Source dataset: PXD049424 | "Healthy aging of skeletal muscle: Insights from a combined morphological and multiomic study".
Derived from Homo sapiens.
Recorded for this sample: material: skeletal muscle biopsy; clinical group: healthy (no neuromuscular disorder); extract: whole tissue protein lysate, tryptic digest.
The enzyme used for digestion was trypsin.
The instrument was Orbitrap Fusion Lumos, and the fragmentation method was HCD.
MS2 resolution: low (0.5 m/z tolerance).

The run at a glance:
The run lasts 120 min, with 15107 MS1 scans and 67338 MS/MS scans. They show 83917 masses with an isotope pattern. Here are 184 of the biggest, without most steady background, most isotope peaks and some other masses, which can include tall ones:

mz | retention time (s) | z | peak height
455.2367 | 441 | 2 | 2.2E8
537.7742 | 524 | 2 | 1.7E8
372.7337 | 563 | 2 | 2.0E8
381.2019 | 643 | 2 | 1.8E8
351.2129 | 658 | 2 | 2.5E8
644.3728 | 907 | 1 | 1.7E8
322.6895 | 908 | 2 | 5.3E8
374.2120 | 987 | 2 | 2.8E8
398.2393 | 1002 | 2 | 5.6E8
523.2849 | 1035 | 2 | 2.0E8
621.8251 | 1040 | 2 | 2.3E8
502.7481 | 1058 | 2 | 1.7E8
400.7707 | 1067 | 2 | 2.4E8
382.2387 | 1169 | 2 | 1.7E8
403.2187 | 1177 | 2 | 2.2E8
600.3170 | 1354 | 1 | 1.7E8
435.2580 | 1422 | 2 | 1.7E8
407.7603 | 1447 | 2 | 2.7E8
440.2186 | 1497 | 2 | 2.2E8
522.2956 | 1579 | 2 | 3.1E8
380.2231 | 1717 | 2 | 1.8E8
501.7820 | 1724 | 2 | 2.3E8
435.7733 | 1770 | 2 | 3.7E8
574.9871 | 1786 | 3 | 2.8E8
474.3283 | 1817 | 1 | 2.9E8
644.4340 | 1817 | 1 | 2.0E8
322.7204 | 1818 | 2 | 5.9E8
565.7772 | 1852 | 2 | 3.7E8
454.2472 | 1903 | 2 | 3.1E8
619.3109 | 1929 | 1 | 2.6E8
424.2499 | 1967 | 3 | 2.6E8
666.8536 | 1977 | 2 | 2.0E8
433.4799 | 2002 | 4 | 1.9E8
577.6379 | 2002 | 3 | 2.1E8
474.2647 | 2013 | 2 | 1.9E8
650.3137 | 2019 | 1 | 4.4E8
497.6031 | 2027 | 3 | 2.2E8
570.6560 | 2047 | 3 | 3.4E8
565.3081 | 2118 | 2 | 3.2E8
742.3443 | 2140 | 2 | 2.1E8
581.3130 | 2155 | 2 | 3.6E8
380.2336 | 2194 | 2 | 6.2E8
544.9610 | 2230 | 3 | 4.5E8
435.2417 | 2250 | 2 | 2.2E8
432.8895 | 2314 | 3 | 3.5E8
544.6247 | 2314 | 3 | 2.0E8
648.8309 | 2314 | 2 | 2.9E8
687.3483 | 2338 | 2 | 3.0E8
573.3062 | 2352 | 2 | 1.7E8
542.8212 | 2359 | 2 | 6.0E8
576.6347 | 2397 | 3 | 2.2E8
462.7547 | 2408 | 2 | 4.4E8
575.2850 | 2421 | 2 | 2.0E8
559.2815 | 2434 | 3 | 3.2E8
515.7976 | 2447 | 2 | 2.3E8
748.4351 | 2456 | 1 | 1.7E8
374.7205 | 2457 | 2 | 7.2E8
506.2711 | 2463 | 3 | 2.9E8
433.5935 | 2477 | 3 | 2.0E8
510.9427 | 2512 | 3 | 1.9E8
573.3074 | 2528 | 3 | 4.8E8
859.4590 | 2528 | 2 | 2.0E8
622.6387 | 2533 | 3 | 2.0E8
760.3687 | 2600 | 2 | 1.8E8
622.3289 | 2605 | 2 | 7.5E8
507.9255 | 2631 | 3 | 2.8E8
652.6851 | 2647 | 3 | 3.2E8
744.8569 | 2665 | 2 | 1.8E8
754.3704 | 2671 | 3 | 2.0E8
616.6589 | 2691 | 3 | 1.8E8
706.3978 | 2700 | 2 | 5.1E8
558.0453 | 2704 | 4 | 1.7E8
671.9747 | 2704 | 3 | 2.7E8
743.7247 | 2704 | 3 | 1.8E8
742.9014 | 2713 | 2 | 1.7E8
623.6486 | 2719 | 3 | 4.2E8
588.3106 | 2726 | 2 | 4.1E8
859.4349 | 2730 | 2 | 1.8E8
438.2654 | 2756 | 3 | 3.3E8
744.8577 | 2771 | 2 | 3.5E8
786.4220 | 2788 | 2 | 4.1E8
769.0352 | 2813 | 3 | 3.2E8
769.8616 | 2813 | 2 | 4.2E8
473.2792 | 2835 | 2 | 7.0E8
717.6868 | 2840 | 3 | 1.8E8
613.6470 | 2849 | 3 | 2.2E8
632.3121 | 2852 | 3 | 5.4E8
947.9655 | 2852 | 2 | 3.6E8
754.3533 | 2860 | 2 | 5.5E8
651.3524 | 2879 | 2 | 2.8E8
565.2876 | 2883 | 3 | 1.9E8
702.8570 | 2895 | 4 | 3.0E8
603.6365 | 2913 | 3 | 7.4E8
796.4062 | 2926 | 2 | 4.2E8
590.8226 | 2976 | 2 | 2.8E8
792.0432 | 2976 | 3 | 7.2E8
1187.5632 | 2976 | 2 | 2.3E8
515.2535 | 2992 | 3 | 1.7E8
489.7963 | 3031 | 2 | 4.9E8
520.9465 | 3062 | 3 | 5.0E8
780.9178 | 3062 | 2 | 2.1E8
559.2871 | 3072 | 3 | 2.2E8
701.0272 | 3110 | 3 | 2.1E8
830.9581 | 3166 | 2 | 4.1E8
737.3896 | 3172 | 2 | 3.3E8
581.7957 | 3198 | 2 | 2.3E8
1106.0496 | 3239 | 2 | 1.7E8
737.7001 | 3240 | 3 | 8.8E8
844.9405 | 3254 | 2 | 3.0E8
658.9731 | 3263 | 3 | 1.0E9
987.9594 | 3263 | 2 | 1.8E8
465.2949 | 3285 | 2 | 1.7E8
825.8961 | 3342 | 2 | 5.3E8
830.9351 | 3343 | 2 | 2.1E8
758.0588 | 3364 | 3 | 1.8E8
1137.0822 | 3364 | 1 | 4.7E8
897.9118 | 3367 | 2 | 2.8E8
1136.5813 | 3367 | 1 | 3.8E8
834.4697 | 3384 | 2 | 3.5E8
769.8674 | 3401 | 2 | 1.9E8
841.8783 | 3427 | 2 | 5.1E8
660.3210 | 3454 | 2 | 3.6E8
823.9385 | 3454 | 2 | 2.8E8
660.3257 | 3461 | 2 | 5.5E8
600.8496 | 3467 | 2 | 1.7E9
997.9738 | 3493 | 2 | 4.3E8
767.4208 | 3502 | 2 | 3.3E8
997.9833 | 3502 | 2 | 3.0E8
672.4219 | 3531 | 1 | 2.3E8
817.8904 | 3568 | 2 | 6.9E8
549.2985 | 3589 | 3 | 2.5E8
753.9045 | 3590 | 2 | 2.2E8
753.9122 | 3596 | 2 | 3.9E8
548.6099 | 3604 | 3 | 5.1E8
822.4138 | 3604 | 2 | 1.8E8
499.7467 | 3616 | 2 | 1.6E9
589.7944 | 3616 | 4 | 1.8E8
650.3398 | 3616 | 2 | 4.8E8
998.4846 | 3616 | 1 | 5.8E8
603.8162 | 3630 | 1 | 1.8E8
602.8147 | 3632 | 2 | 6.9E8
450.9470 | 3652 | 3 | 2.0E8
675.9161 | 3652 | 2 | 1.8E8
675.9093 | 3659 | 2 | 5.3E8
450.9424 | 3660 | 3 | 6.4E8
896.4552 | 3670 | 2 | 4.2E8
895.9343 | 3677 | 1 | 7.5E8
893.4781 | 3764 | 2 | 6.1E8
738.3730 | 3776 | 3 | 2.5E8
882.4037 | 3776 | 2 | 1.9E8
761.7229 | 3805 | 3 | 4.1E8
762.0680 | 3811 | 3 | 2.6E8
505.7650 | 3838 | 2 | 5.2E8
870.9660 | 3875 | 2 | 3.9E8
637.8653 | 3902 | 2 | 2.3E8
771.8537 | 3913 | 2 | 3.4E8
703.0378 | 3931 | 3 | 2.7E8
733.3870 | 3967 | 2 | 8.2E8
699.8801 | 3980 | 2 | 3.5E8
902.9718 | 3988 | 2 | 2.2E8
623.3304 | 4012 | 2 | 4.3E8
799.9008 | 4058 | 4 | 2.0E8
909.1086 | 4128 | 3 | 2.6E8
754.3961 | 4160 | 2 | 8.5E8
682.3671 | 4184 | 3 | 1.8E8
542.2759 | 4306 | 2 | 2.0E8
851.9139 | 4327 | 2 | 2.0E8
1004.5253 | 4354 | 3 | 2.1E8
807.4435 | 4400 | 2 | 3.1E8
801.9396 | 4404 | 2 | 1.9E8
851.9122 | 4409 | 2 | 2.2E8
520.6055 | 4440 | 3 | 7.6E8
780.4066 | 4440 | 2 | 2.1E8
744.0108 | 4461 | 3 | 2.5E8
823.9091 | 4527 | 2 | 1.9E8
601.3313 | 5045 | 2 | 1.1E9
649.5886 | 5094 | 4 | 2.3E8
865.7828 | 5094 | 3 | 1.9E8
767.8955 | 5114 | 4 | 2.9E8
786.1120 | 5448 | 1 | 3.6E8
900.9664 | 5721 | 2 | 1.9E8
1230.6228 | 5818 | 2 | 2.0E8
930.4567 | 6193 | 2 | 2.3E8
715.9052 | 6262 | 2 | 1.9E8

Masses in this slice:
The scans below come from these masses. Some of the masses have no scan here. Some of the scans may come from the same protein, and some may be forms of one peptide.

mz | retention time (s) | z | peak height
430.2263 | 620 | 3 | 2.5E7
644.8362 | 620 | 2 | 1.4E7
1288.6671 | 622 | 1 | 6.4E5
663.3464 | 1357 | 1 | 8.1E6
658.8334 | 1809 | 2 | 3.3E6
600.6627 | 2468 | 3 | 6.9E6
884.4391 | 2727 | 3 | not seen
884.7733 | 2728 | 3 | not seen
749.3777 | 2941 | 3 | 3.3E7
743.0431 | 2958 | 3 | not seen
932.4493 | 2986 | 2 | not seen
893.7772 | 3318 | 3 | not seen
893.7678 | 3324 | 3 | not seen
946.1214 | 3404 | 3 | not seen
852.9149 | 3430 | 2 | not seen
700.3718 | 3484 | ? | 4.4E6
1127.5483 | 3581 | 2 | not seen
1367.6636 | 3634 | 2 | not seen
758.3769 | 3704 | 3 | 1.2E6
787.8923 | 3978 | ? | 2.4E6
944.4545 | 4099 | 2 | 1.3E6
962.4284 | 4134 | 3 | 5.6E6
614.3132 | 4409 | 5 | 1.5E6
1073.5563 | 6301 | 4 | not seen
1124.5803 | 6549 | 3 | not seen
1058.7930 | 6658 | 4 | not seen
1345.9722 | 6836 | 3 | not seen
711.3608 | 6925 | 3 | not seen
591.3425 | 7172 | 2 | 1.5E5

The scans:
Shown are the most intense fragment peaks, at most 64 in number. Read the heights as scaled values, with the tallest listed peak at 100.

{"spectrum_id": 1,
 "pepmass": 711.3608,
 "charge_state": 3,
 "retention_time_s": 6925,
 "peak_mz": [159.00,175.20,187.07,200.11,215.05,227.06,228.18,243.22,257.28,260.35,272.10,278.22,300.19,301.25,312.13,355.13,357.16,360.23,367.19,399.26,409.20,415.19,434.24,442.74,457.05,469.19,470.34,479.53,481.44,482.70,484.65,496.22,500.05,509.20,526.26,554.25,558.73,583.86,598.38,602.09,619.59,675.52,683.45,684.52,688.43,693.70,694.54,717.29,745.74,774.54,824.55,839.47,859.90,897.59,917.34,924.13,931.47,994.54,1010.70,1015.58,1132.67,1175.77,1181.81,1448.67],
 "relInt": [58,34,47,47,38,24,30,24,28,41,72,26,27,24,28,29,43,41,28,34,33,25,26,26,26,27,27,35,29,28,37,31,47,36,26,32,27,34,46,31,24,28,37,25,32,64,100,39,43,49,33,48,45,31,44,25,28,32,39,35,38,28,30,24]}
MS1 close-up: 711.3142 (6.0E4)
First choice: LWDAVVGFLHVFAHMMMK
Probability correct: 0.90
Ions assigned:
159.00,immonium W
272.10,a2
278.22,y2
300.19,b2
409.20,y3
415.19,b3
619.59,b11++
774.54,y13++
859.90,y15++
917.34,y16++
994.54,y8
1448.67,y12

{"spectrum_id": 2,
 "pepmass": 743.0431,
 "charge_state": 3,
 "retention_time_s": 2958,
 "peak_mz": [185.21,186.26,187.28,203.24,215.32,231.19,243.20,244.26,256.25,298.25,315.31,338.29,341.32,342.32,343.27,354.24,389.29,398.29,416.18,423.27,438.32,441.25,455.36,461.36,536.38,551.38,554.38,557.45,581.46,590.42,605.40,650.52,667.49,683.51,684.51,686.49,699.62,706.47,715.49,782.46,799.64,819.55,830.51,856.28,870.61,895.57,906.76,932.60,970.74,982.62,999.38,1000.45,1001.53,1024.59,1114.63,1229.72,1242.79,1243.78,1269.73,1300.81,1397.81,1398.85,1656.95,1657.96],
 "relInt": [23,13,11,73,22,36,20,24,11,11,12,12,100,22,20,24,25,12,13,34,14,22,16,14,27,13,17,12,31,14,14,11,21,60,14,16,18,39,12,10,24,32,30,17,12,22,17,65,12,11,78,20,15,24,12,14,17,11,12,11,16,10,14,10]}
First choice: TEGGATLTVKD[Dehydrated]DQVFPMNPPK
Probability correct: 0.40
Competing matches: TEGGATLTVKDD[Dehydrated]QVFPMNPPK (0.40); other (0.20)
The site of the modification is ambiguous.
Ions assigned (best match):
203.24,a2
231.19,b2
244.26,y2
341.32,y3
398.29,b5-H2O
416.18,b5
438.32,y4-NH3
455.36,y4
683.51,y6
684.51,y6 isotope
699.62,y12++ or b14++
799.64,y14++
830.51,y7 or b9
856.28,y15++
906.76,y16++
970.74,y18++
999.38,y19++
1269.73,y11
1397.81,y12 or b14

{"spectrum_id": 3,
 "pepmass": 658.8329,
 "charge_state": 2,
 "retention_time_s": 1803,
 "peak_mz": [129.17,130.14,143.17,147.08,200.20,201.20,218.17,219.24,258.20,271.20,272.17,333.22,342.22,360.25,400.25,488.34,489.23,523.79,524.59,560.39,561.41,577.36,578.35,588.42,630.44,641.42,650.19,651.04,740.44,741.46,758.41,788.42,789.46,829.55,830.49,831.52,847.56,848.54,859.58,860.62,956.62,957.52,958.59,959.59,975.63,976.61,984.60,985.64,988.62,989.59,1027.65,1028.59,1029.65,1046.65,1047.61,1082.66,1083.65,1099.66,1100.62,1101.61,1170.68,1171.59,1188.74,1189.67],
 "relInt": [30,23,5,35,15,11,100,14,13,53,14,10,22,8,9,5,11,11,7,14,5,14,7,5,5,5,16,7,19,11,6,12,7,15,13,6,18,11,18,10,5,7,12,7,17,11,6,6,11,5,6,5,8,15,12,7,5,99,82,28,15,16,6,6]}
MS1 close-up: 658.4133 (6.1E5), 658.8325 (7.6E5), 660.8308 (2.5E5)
First choice: [Formyl]-IEAQNRPFDAK
Probability correct: 0.85
Competing matches: other (0.15)
Ions assigned:
129.17,y1-H2O
147.08,y1
200.20,y2-H2O
218.17,y2
271.20,b2
333.22,y3
342.22,b3
488.34,y8++
523.79,y9++
560.39,y5-NH3
561.41,y5-NH3 isotope
577.36,y5
578.35,y5 isotope
588.42,y10++
650.19,precursor-H2O++
740.44,b6
741.46,b6 isotope
829.55,y7-H2O
847.56,y7
848.54,y7 isotope
956.62,a8
957.52,y8-H2O
958.59,y8-NH3
959.59,y8-NH3 isotope
975.63,y8
976.61,y8 isotope
984.60,b8
1029.65,y9-NH3
1046.65,y9
1047.61,y9 isotope
1082.66,b9-NH3
1083.65,b9-NH3 isotope
1099.66,b9
1100.62,b9 isotope
1170.68,b10

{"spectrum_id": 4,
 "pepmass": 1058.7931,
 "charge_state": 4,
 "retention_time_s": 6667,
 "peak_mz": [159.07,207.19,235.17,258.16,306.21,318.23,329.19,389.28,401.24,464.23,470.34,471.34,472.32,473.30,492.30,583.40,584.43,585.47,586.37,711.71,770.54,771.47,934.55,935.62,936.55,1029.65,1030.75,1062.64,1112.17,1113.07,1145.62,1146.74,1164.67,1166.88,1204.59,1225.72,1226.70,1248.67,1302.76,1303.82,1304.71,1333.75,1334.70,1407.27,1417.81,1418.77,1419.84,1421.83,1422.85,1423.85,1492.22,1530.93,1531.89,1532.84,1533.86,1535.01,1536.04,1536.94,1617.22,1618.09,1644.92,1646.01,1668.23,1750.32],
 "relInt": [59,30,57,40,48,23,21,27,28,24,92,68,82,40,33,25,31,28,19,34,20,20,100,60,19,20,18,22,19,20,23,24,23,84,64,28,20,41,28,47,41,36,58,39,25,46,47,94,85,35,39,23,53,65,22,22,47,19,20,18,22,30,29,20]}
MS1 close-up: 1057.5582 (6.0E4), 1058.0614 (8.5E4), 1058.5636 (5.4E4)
First choice: no peptide assigned

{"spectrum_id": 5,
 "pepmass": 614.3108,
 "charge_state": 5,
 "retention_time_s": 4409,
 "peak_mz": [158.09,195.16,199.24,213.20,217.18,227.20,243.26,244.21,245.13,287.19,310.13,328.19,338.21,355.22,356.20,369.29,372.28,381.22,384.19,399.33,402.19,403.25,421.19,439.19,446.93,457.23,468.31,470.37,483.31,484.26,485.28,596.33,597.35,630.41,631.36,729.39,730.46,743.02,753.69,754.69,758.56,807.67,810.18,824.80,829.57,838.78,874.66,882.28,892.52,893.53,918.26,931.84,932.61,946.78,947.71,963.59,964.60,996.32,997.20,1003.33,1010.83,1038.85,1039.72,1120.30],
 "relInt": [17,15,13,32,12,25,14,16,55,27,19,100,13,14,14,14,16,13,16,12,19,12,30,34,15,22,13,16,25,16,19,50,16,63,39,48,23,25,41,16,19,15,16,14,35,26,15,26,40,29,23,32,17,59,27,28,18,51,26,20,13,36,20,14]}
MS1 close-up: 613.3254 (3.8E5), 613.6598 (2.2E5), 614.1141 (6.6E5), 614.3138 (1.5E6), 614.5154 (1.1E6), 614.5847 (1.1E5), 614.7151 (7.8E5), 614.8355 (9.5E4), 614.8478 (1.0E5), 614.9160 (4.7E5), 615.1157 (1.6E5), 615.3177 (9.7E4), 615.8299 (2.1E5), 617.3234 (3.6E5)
First choice: none found

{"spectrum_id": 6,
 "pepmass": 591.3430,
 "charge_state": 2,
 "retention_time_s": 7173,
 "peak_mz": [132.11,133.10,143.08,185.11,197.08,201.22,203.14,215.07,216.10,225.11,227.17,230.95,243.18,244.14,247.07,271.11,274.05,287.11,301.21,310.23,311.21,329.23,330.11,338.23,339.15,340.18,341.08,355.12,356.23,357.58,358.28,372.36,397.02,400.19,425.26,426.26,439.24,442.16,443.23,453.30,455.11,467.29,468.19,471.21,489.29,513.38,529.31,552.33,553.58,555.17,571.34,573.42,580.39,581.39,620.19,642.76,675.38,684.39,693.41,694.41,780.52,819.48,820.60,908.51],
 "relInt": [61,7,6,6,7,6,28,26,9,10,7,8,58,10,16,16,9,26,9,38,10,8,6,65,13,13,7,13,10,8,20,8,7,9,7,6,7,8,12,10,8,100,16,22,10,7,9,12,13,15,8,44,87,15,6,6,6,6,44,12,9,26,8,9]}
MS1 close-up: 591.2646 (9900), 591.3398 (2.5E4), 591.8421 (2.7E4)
First choice: ELIEIIS[Dehydrated]GAAAL
Probability correct: 0.55
Competing matches: ELIE[Dehydrated]IISGAAAL (0.30); other (0.15)
The site of the modification is ambiguous.
Ions assigned (best match):
132.11,y1
185.11,y2-H2O
203.14,y2
215.07,a2
225.11,b2-H2O
243.18,b2
274.05,y3
338.23,b3-H2O
453.30,y6-H2O
467.29,b4-H2O
468.19,b4-H2O isotope
471.21,y6
580.39,b5-H2O
581.39,b5-H2O isotope
693.41,b6-H2O
694.41,b6-H2O isotope
780.52,b7
819.48,b8-H2O
820.60,b8-H2O isotope
908.51,b9

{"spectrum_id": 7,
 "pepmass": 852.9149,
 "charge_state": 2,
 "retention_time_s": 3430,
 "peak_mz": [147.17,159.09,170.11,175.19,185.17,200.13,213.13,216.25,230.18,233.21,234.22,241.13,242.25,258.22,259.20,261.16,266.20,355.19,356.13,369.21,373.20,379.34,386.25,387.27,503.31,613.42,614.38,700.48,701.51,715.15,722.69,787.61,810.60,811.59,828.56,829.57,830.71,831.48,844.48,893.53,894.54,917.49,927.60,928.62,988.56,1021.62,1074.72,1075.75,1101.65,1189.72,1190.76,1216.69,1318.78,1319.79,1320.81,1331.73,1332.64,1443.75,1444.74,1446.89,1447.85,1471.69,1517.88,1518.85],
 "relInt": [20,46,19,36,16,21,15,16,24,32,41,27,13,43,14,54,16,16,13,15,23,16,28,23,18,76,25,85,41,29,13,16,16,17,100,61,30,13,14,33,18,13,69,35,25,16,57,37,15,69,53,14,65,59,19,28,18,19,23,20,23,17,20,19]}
First choice: WAQ[Deamidated]EDFVQSPELVR
Probability correct: 0.65
Competing matches: WAQEDFVQSPELVR as its M+1 isotope (0.15); WAQEDFVQ[Deamidated]SPELVR (0.05); other (0.15)
Ions assigned (best match):
175.19,y1
230.18,a2
258.22,b2
369.21,b3-H2O
387.27,b3 or y3
613.42,y5
700.48,y6
701.51,y6 isotope
810.60,y7-H2O
811.59,y7-NH3
828.56,y7
829.57,y7 isotope
927.60,y8
928.62,y8 isotope
988.56,b8-NH3
1074.72,y9
1075.75,y9 isotope
1189.72,y10
1190.76,y10 isotope
1318.78,y11
1319.79,y11 isotope
1447.85,y12
1518.85,y13

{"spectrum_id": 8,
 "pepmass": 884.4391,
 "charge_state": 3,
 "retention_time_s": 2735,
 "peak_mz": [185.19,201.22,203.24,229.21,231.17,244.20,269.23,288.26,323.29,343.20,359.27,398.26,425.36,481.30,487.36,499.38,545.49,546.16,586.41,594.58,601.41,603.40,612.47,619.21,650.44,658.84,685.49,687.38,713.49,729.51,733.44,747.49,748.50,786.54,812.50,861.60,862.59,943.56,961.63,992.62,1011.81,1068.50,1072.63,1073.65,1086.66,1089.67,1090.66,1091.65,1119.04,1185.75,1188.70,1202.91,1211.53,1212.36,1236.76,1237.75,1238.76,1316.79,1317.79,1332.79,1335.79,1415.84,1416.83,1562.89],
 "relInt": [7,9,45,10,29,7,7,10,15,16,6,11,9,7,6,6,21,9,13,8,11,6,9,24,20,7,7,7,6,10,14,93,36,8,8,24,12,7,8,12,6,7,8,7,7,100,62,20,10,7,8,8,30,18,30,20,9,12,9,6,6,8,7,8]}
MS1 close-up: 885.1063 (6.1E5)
First choice: TEGGATLTVKDDQVFPMNPPKYDK
Probability correct: 0.98
Ions assigned:
203.24,a2
231.17,b2
244.20,y2-H2O
288.26,b3
398.26,b5-H2O
425.36,y3
499.38,b6-H2O
545.49,y9++
612.47,b7-H2O
619.21,y10++
650.44,y5
658.84,b13++
713.49,b8-H2O
729.51,y6-H2O
747.49,y6
748.50,y6 isotope
812.50,b9-H2O
861.60,y7
862.59,y7 isotope
992.62,y8
1011.81,y17++
1068.50,y18++
1072.63,y9-NH3
1089.67,y9
1090.66,y9 isotope
1119.04,y19++
1188.70,b12
1211.53,y22++
1236.76,y10
1237.75,y10 isotope
1316.79,b13
1335.79,y11
1415.84,b14
1416.83,b14 isotope
1562.89,b15

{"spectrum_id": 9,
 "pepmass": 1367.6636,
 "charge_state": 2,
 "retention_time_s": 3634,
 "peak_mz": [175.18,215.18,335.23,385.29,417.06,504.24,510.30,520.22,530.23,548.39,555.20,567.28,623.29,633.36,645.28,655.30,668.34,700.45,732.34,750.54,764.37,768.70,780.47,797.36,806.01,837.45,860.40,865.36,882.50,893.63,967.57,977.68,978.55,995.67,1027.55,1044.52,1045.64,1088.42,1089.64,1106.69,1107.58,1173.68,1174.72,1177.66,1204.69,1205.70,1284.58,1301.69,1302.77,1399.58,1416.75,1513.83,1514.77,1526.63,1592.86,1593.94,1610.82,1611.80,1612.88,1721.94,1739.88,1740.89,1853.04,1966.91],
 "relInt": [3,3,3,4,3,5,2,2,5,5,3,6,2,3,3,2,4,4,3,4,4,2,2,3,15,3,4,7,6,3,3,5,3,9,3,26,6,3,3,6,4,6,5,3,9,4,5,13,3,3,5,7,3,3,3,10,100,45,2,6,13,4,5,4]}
First choice: TLLGYGYNIEPPDQEPSQVENQSR
Probability correct: 0.90
Ions assigned:
175.18,y1
215.18,b2
385.29,b4
504.24,y4
548.39,b5
633.36,y5
732.34,y6
750.54,b7-H2O
806.01,y14++
860.40,y7
865.36,b8-NH3
882.50,b8
967.57,a9
977.68,b9-H2O
995.67,b9
1027.55,y9-NH3
1044.52,y9
1045.64,y9 isotope
1106.69,b10-H2O
1173.68,y10
1174.72,y10 isotope
1204.69,b11-NH3
1205.70,b11-NH3 isotope
1284.58,y11-NH3
1301.69,y11
1302.77,y11 isotope
1513.83,y13
1514.77,y13 isotope
1592.86,y14-H2O
1593.94,y14-NH3
1610.82,y14
1611.80,y14 isotope
1721.94,y15-H2O
1739.88,y15
1740.89,y15 isotope
1853.04,y16
1966.91,y17

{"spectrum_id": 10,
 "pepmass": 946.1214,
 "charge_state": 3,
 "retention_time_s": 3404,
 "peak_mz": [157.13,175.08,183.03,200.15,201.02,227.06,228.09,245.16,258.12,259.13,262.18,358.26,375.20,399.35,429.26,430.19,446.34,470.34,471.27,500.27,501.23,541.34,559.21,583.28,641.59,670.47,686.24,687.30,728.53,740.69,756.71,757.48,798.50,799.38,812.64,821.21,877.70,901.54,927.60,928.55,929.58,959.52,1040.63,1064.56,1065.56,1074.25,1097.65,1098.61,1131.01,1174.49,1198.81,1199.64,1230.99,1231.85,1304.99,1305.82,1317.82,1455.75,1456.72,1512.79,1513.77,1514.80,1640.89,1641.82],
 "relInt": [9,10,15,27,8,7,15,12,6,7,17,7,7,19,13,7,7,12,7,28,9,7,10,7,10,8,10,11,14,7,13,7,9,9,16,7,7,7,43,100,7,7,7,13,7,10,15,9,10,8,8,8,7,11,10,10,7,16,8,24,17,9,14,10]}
First choice: QVFNSLTEYIQ[Deamidated]GPC[Carbamidomethyl]TGNQQSLAHSR
Probability correct: 0.40
Competing matches: QVFNSLTEYIQGPC[Carbamidomethyl]TGNQQSLAHSR as its M+1 isotope (0.30); QVFNSLTEYIQGPC[Carbamidomethyl]TGNQQ[Deamidated]SLAHSR (0.10); QVFNSLTEYIQGPC[Carbamidomethyl]TGNQ[Deamidated]QSLAHSR (0.10)
Ions assigned (best match):
157.13,y1-H2O
175.08,y1
200.15,y3++ or a2
228.09,b2
245.16,y2-NH3 or b4++
262.18,y2
358.26,b3-NH3
375.20,b3
399.35,y3
470.34,y4
583.28,y5
670.47,y6
728.53,y13++
798.50,y7
812.64,y15-H2O++
901.54,b8-H2O
959.52,y17++
1040.63,y9
1064.56,b9-H2O
1097.65,y10
1098.61,y10 isotope
1131.01,y20++
1174.49,y21++
1198.81,y11
1231.85,y22++
1304.99,y23++
1455.75,y13
1456.72,y13 isotope
1512.79,y14
1513.77,y14 isotope

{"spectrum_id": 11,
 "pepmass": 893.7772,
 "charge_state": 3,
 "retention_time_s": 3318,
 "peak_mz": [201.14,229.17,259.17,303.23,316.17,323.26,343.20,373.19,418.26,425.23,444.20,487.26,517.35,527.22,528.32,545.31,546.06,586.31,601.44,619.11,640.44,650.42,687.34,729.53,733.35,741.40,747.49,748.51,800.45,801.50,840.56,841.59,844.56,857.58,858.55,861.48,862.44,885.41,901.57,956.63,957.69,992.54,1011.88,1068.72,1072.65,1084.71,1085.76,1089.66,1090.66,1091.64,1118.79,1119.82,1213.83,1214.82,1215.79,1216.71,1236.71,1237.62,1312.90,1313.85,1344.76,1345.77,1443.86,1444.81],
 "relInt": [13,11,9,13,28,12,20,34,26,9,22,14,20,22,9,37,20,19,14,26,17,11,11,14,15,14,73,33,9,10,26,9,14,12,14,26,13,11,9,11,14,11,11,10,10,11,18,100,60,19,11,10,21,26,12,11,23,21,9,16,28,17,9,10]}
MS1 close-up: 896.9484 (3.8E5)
Compared with scan 8, the neutral mass is about 28.01 Da heavier. The peaks in common include that scan's y6, y7, y8, y9, y10, y10++, y17++ and y19++. Moved by the same mass: that scan's b2 to 259.17, b3 to 316.17, b13 to 1344.76, b14 to 1443.86.
First choice: [Formyl]-TEGGATLTVKDDQVFPMNPPKYDK
Probability correct: 0.90
Ions assigned:
259.17,b2
316.17,b3
373.19,b4
425.23,y3
444.20,b5
517.35,a6
527.22,b6-H2O or y13+++
545.31,b6
619.11,y10++
650.42,y5
741.40,b8-H2O
747.49,y6
748.51,y6 isotope
840.56,b9-H2O
841.59,b9-H2O isotope
844.56,b16++ or y7-NH3
858.55,b9
861.48,y7
862.44,y7 isotope
992.54,y8
1011.88,y17++
1089.66,y9
1090.66,y9 isotope
1118.79,y19++
1236.71,y10
1237.62,y10 isotope
1344.76,b13
1345.77,b13 isotope
1443.86,b14
1444.81,b14 isotope

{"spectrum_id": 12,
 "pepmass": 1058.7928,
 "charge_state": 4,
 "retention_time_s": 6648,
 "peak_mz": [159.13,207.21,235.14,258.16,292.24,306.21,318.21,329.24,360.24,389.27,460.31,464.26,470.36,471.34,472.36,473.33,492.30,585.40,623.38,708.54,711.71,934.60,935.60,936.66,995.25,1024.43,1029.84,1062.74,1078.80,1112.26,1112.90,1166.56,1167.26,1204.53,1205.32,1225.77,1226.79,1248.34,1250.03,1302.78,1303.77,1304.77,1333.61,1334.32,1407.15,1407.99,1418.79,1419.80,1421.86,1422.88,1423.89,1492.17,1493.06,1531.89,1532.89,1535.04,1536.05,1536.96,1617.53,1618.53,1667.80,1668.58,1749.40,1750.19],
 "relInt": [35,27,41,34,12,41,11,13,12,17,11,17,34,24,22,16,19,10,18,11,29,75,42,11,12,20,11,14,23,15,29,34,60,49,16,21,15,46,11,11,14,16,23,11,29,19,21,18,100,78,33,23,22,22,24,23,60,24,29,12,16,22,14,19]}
First choice: unknown

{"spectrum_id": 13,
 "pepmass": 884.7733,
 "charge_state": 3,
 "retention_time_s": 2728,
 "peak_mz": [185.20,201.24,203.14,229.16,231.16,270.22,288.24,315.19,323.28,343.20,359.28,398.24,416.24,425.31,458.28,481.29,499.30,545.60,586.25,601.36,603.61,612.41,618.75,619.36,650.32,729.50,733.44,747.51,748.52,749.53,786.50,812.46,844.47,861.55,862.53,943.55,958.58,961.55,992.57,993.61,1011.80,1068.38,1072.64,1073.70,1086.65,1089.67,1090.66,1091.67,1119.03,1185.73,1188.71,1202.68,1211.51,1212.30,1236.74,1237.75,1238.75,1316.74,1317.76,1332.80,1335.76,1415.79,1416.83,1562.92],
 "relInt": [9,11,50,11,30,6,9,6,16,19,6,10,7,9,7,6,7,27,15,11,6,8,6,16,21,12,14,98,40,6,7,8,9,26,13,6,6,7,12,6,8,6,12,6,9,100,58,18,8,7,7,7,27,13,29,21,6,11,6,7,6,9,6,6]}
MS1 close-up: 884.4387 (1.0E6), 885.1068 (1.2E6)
First choice: TEGGATLTVKDDQ[Deamidated]VFPMNPPKYDK
Probability correct: 0.35
Competing matches: TEGGATLTVKDDQVFPMNPPKYDK as its M+1 isotope (0.30); TEGGATLTVKDDQVFPMN[Deamidated]PPKYDK (0.25)
Ions assigned (best match):
203.14,a2
231.16,b2
270.22,b3-H2O
288.24,b3
398.24,b5-H2O
416.24,b5
425.31,y3
499.30,b6-H2O
545.60,y9++
612.41,b7-H2O
650.32,y5 or b13-H2O++
729.50,y6-H2O
747.51,y6
748.52,y6 isotope
812.46,b9-H2O
844.47,y7-NH3
861.55,y7
862.53,y7 isotope
958.58,b10
961.55,y16++
992.57,y8
993.61,y8 isotope
1072.64,y9-NH3
1089.67,y9
1090.66,y9 isotope
1119.03,y19++
1188.71,b12
1202.68,y22-H2O++
1211.51,y22++
1236.74,y10
1237.75,y10 isotope
1335.76,y11

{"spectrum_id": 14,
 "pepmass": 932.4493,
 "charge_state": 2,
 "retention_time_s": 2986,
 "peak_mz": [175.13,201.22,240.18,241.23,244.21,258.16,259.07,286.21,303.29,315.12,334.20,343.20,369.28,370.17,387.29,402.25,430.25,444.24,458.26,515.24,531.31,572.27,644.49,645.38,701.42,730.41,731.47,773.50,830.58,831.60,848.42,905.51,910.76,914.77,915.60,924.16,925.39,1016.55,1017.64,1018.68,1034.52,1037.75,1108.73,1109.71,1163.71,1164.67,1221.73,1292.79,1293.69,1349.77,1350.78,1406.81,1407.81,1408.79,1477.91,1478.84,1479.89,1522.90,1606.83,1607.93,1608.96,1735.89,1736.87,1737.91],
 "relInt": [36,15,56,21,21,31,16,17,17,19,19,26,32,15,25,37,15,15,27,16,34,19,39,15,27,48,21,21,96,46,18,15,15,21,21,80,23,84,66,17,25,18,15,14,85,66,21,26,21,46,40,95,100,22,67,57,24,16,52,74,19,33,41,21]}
First choice: KEEAGGEFWGELEVQR
Probability correct: 0.99
Ions assigned:
175.13,y1
240.18,b2-H2O
258.16,b2
286.21,y2-NH3
303.29,y2
369.28,b3-H2O
387.29,b3
402.25,y3
430.25,a4
458.26,b4
515.24,b5
531.31,y4
572.27,b6
644.49,y5
645.38,y5 isotope
701.42,b7
773.50,y6
830.58,y7
831.60,y7 isotope
848.42,b8
1016.55,y8
1017.64,y8 isotope
1034.52,b9
1163.71,y9
1164.67,y9 isotope
1292.79,y10
1293.69,y10 isotope
1349.77,y11
1350.78,y11 isotope
1406.81,y12
1407.81,y12 isotope
1477.91,y13
1478.84,y13 isotope
1606.83,y14
1735.89,y15
1736.87,y15 isotope

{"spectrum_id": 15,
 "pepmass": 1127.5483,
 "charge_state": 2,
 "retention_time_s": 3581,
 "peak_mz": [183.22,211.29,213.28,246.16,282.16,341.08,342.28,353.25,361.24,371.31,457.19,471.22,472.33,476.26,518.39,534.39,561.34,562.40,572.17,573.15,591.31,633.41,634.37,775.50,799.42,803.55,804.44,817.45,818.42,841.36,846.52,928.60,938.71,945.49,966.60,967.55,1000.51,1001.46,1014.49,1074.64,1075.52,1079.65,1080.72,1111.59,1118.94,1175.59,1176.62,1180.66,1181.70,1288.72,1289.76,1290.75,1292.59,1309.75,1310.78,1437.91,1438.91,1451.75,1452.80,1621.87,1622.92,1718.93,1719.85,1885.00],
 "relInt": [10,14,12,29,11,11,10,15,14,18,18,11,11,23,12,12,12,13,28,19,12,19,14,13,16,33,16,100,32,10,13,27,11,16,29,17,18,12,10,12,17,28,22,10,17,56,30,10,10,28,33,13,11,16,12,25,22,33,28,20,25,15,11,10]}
First choice: KLEFDGLYITEQPEDDDVK
Probability correct: 0.99
Ions assigned:
246.16,y2
353.25,b3-H2O
361.24,y3
371.31,b3
476.26,y4
518.39,b4
591.31,y5
633.41,b5
775.50,a7
799.42,y7-H2O
803.55,b7
804.44,b7 isotope
817.45,y7
818.42,y7 isotope
945.49,y8
966.60,b8
967.55,b8 isotope
1074.64,y9
1079.65,b9
1080.72,b9 isotope
1118.94,precursor-H2O++
1175.59,y10
1176.62,y10 isotope
1180.66,b10
1288.72,y11
1309.75,b11
1310.78,b11 isotope
1437.91,b12
1438.91,b12 isotope
1451.75,y12
1452.80,y12 isotope
1621.87,y14
1622.92,y14 isotope
1718.93,y15-H2O

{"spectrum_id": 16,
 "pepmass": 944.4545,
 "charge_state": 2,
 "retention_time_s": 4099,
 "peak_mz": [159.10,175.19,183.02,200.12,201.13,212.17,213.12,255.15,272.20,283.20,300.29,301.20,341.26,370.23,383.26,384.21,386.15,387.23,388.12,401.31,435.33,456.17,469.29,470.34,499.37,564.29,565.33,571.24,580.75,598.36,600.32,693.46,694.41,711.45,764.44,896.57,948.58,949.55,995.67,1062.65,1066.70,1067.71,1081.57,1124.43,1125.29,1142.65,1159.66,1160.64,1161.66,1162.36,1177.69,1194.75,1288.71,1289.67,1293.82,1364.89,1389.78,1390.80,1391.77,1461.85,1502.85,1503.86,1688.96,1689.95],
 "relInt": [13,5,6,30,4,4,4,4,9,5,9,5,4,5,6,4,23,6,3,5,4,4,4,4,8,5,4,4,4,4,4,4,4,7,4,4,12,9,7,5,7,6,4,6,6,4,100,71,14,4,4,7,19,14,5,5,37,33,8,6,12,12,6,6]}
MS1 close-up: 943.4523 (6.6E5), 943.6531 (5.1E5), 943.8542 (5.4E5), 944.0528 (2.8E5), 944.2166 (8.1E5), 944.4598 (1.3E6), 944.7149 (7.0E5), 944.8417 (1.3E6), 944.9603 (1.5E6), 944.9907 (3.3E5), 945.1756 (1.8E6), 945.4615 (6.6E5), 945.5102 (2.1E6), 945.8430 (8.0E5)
First choice: AQWLTEPNPSAEELFR
Probability correct: 0.90
Ions assigned:
159.10,immonium W
175.19,y1
183.02,b2-NH3
200.12,b2
386.15,b3
387.23,b3 isotope
435.33,y3
499.37,b4
564.29,y4
600.32,b5
693.46,y5
711.45,b6-H2O
764.44,y6
948.58,y8
949.55,y8 isotope
1062.65,y9
1142.65,y10-NH3
1159.66,y10
1160.64,y10 isotope
1177.69,b11-H2O
1288.71,y11
1289.67,y11 isotope
1389.78,y12
1390.80,y12 isotope
1502.85,y13
1503.86,y13 isotope
1688.96,y14
1689.95,y14 isotope

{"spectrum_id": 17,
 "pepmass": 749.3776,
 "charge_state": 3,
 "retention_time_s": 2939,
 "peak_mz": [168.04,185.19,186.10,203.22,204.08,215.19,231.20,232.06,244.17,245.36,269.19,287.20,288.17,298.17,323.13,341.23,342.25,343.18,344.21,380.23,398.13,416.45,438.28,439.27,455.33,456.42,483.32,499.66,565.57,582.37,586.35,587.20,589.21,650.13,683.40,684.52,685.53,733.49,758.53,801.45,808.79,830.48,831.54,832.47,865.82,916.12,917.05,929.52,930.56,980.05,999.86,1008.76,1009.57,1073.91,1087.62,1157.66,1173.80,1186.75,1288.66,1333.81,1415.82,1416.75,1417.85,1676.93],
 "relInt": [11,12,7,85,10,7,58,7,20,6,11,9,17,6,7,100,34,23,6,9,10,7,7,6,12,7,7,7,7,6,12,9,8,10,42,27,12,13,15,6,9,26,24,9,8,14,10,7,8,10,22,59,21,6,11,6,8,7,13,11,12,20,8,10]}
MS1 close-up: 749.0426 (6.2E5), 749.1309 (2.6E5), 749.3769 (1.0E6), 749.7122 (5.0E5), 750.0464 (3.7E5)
Compared with scan 8, this peptide measures about 405.18 Da lighter. The peaks in common include scan 8's b2 and b3. Moved by the same mass, divided by the ion's charge: scan 8's y17++ to 808.79 (y14++ here), y18++ to 865.82 (y15++ here), y19++ to 916.12 (y16++ here), y22++ to 1008.76 (y19++ here).
First choice: TEGGATLTVKDDQ[Deamidated]VFPMNPPK
Probability correct: 0.85
Competing matches: other (0.15)
Ions assigned:
203.22,a2
231.20,b2
244.17,y2
288.17,b3
341.23,y3
398.13,b5-H2O
438.28,y4-NH3
455.33,y4
586.35,y5
683.40,y6
758.53,y13++
808.79,y14++
830.48,y7 or b9
865.82,y15++
916.12,y16++
929.52,y8
930.56,a10
980.05,y18++
1008.76,y19++
1288.66,y11
1416.75,y12 or b14

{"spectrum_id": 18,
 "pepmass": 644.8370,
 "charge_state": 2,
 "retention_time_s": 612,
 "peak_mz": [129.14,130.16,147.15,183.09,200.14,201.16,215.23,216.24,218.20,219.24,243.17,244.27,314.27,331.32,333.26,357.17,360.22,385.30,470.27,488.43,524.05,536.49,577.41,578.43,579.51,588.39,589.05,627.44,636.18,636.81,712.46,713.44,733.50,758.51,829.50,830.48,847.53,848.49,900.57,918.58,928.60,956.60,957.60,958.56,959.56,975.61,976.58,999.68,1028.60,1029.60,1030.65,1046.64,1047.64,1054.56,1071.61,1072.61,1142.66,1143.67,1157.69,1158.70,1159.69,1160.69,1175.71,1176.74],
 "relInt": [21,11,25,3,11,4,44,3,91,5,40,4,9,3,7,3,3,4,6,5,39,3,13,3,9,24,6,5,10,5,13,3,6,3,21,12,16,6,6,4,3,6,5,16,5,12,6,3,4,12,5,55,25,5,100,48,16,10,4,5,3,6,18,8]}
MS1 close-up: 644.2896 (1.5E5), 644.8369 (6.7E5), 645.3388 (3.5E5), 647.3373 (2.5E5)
Compared with scan 3, this peptide measures about 27.99 Da lighter. Recurring here: that scan's y3, y5, y7, y8, y8++, y9, y9++ and y10++. Moved by the same mass: that scan's b2 to 243.17, b3 to 314.27, b6 to 712.46, b8 to 956.60, b9 to 1071.61.
First choice: IEAQNRPFDAK
Probability correct: 0.99
Ions assigned:
129.14,y1-H2O
147.15,y1
200.14,y2-H2O
215.23,a2
218.20,y2
243.17,b2
314.27,b3
333.26,y3
488.43,y8++
524.05,y9++
577.41,y5
578.43,y5 isotope
579.51,y10-H2O++
588.39,y10++
636.18,precursor-H2O++
712.46,b6
713.44,b6 isotope
733.50,y6
829.50,y7-H2O
847.53,y7
848.49,y7 isotope
928.60,a8
956.60,b8
958.56,y8-NH3
959.56,y8-NH3 isotope
975.61,y8
976.58,y8 isotope
1028.60,y9-H2O
1029.60,y9-NH3
1030.65,y9-NH3 isotope
1046.64,y9
1047.64,y9 isotope
1054.56,b9-NH3
1071.61,b9
1072.61,b9 isotope
1142.66,b10
1143.67,b10 isotope
1157.69,y10-H2O
1158.70,y10-NH3
1159.69,y10-NH3 isotope
1175.71,y10
1176.74,y10 isotope

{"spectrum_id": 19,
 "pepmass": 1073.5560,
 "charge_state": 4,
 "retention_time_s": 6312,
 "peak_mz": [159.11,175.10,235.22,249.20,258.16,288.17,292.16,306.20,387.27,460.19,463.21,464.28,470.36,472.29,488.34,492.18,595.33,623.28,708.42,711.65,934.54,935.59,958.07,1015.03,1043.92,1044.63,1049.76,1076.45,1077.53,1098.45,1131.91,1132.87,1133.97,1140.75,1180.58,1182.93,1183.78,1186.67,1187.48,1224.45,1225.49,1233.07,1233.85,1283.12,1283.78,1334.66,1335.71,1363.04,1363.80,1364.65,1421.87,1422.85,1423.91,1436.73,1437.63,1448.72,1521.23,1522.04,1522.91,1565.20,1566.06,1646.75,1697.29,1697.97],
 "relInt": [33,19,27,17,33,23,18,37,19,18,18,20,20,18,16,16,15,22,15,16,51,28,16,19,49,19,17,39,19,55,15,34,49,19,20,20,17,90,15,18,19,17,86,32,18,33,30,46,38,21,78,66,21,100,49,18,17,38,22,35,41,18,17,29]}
First choice: YAAWMIYTYSGLFC[Carbamidomethyl]VTVNPYK[Trimethyl]WLPVYKPEVVTAYR
Probability correct: 0.80
Competing matches: other (0.20)
Ions assigned:
159.11,immonium W
175.10,y1
235.22,b2
288.17,b3-H2O
306.20,b3
464.28,a4
492.18,b4
595.33,a5
623.28,b5
708.42,y6
711.65,y12++
934.54,y8
935.59,y8 isotope
958.07,y23+++
1015.03,y25+++
1043.92,y26+++
1044.63,y9-H2O
1076.45,y17++
1131.91,y28+++
1132.87,y18++
1182.93,y19++
1224.45,y20-H2O++
1225.49,y10
1233.07,y20++
1283.12,y21++
1363.04,y22++
1421.87,y12
1422.85,y12 isotope
1436.73,y23++
1521.23,y25++
1565.20,y26++
1646.75,y27++
1697.29,y28++

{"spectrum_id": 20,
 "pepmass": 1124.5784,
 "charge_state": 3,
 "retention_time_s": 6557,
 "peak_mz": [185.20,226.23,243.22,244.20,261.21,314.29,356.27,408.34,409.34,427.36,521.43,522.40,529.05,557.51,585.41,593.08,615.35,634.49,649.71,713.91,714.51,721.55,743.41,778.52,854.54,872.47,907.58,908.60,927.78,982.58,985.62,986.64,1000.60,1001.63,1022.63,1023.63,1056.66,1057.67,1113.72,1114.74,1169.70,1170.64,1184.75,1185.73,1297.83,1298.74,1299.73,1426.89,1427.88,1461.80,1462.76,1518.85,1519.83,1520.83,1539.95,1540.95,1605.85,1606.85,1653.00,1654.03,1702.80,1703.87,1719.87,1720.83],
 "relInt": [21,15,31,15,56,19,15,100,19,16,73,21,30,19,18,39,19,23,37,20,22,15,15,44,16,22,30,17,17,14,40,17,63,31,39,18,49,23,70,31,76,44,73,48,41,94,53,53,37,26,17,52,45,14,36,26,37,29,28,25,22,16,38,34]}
First choice: KPPTFGDASVIALELLNSGYEFDEGSIIFNK
Probability correct: 0.99
Ions assigned:
226.23,b2
243.22,y2-H2O
261.21,y2
408.34,y3
409.34,y3 isotope
521.43,y4
522.40,y4 isotope
557.51,b11++
585.41,y10++
593.08,b12++
634.49,y5
649.71,b13++
713.91,b14++
721.55,y6
743.41,b7
778.52,y7
907.58,y8
908.60,y8 isotope
927.78,b18++
982.58,b10-H2O
1000.60,b10
1001.63,b10 isotope
1022.63,y9
1023.63,y9 isotope
1113.72,b11
1114.74,b11 isotope
1169.70,y10
1170.64,y10 isotope
1184.75,b12
1185.73,b12 isotope
1297.83,b13 or b24++
1298.74,y11
1299.73,y11 isotope
1426.89,b14
1427.88,b14 isotope
1461.80,y12
1462.76,y12 isotope
1518.85,y13
1519.83,y13 isotope
1539.95,b15
1540.95,b15 isotope
1605.85,y14
1606.85,y14 isotope
1653.00,b16
1654.03,b16 isotope
1719.87,y15
1720.83,y15 isotope

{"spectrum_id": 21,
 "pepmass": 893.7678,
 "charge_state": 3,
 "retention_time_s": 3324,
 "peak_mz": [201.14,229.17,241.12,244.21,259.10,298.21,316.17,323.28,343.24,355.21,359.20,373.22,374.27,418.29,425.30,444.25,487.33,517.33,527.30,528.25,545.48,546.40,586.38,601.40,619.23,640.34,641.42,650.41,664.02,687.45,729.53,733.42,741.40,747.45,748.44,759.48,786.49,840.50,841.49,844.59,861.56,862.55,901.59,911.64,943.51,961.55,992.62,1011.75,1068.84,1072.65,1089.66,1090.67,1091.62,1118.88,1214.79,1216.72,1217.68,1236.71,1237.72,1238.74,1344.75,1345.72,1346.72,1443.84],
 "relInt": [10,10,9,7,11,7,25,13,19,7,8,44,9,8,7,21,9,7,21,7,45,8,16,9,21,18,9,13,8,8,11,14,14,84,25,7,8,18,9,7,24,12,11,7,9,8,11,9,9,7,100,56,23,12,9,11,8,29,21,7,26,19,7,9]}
The same precursor as scan 11 and at about the same time. Shared peaks include scan 11's y5, y6, y7, y8, y9, y10, y17++ and y19++.
First choice: [Formyl]-TEGGATLTVKDDQVFPMNPPKYDK
Probability correct: 0.90
Ions assigned:
241.12,b2-H2O
244.21,y2-H2O
259.10,b2
298.21,b3-H2O
316.17,b3
355.21,b4-H2O
373.22,b4
374.27,b4 isotope
425.30,y3
444.25,b5
517.33,a6
527.30,b6-H2O or y13+++
545.48,y9++ or b6
640.34,b7-H2O
641.42,b7-H2O isotope
650.41,y5
664.02,b13-H2O++
729.53,y6-H2O
741.40,b8-H2O
747.45,y6
748.44,y6 isotope
759.48,b8
840.50,b9-H2O
841.49,b9-H2O isotope
861.56,y7
862.55,y7 isotope
911.64,y15++
992.62,y8
1011.75,y17++
1072.65,y9-NH3
1089.66,y9
1090.67,y9 isotope
1118.88,y19++
1216.72,b12
1217.68,b12 isotope
1236.71,y10
1237.72,y10 isotope
1344.75,b13
1345.72,b13 isotope
1443.84,b14

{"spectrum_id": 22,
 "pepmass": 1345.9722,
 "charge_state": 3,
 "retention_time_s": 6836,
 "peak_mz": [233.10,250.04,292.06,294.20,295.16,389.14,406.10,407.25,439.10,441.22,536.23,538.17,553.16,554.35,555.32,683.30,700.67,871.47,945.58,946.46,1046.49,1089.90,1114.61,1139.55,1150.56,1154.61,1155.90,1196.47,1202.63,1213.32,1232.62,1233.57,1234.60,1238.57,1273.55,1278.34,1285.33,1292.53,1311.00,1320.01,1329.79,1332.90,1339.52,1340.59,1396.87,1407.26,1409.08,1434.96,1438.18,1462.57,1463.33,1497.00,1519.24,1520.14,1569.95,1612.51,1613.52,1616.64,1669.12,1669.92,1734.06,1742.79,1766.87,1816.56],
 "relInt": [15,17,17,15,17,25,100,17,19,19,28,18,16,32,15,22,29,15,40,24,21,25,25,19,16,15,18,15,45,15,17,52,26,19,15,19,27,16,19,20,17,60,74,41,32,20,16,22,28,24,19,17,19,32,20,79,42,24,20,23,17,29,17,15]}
First choice: unknown

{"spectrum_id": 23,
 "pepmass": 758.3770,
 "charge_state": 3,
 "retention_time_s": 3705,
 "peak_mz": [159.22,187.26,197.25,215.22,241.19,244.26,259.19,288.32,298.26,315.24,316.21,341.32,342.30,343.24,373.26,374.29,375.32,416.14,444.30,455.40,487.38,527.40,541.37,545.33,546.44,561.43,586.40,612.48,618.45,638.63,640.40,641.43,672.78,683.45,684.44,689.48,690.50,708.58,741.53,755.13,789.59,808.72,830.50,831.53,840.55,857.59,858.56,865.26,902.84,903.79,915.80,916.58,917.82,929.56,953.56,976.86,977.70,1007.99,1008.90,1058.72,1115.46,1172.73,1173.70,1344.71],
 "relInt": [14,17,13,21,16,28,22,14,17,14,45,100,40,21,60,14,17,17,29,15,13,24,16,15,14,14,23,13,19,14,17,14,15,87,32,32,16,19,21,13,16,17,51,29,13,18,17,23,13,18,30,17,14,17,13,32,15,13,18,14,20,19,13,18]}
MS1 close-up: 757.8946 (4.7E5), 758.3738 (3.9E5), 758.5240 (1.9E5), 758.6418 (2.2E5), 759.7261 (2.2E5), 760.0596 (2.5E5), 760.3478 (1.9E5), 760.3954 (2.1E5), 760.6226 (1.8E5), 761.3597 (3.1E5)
Against scan 21, this peptide measures about 406.17 Da lighter. The peaks in common include that scan's b2, b3, b4, b5 and b13. Shifted by that mass: scan 21's y5 to 244.26 (y2 here), y6 to 341.32 (y3 here), y7 to 455.40 (y4 here), y8 to 586.40 (y5 here), y9 to 683.45 (y6 here).
First choice: [Formyl]-TEGGATLTVKDDQVFPMNPPK
Probability correct: 0.90
Ions assigned:
241.19,b2-H2O
244.26,y2
259.19,b2
298.26,b3-H2O
316.21,b3
341.32,y3
373.26,b4
374.29,b4 isotope
444.30,b5
455.40,y4
527.40,b6-H2O
545.33,b6
586.40,y5
640.40,b7-H2O
672.78,y19+++ or b13++
683.45,y6
684.44,y6 isotope
708.58,y12++
741.53,b8-H2O
808.72,y14++
830.50,y7
831.53,y7 isotope
840.55,b9-H2O
865.26,y15++
915.80,y16++
929.56,y8
1007.99,y19++
1172.73,y10
1173.70,y10 isotope
1344.71,b13

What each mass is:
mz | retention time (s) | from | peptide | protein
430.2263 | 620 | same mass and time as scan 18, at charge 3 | IEAQNRPFDAK | MYH2
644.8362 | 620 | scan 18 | IEAQNRPFDAK | MYH2
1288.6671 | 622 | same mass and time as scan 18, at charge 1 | IEAQNRPFDAK | MYH2
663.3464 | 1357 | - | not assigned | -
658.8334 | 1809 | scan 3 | [Formyl]-IEAQNRPFDAK | MYH2
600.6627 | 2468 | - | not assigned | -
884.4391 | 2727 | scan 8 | TEGGATLTVKDDQVFPMNPPKYDK | MYH2
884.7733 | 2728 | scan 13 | TEGGATLTVKDDQ[Deamidated]VFPMNPPKYDK (modification uncertain) | MYH2
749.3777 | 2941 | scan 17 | TEGGATLTVKDDQ[Deamidated]VFPMNPPK | MYH2
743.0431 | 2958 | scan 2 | TEGGATLTVKD[Dehydrated]DQVFPMNPPK (only a guess) | MYH2, if the peptide is right
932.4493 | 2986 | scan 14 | KEEAGGEFWGELEVQR | RYR1
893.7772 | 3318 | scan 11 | [Formyl]-TEGGATLTVKDDQVFPMNPPKYDK | MYH2
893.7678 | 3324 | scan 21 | [Formyl]-TEGGATLTVKDDQVFPMNPPKYDK | MYH2
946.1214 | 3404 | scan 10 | QVFNSLTEYIQ[Deamidated]GPC[Carbamidomethyl]TGNQQSLAHSR (modification uncertain) | RYR1
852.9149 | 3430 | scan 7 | WAQ[Deamidated]EDFVQSPELVR (modification uncertain) | RYR1
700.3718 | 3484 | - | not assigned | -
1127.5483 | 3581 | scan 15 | KLEFDGLYITEQPEDDDVK | RYR1
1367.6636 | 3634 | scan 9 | TLLGYGYNIEPPDQEPSQVENQSR | RYR1
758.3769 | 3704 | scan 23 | [Formyl]-TEGGATLTVKDDQVFPMNPPK | MYH2
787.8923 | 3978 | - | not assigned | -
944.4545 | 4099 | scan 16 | AQWLTEPNPSAEELFR | RYR1
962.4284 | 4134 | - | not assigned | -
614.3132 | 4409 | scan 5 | not assigned | -
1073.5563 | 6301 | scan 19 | YAAWMIYTYSGLFC[Carbamidomethyl]VTVNPYK[Trimethyl]WLPVYKPEVVTAYR (uncertain) | MYH2, if the peptide is right
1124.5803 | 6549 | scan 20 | KPPTFGDASVIALELLNSGYEFDEGSIIFNK | ATP5F1C
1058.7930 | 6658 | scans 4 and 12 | not assigned | -
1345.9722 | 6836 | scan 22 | not assigned | -
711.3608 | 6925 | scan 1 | LWDAVVGFLHVFAHMMMK | RYR1
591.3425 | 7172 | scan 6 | ELIEIIS[Dehydrated]GAAAL (site uncertain) | ATP5F1C

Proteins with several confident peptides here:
- Scans 1, 7, 9, 10, 14, 15 and 16: 7 peptides of Ryanodine receptor 1 (RYR1, P21817). These scans cover residues 1044-1067, 2105-2118, 3421-3436, 3959-4001, 4534-4549 and 4681-4699 of its 5038 residues.
- Scans 3, 8, 11, 13, 17, 18, 21 and 23: 3 peptides of Myosin-2 (MYH2, Q9UKX2). These scans cover residues 25-35 and 64-87 of its 1941 residues. Scans 2 and 19 may belong here too.
- Scans 6 and 20: 2 peptides of ATP synthase F(1) complex subunit gamma, mitochondrial (ATP5F1C, P36542). These scans cover residues 159-189 and 286-297 of its 298 residues.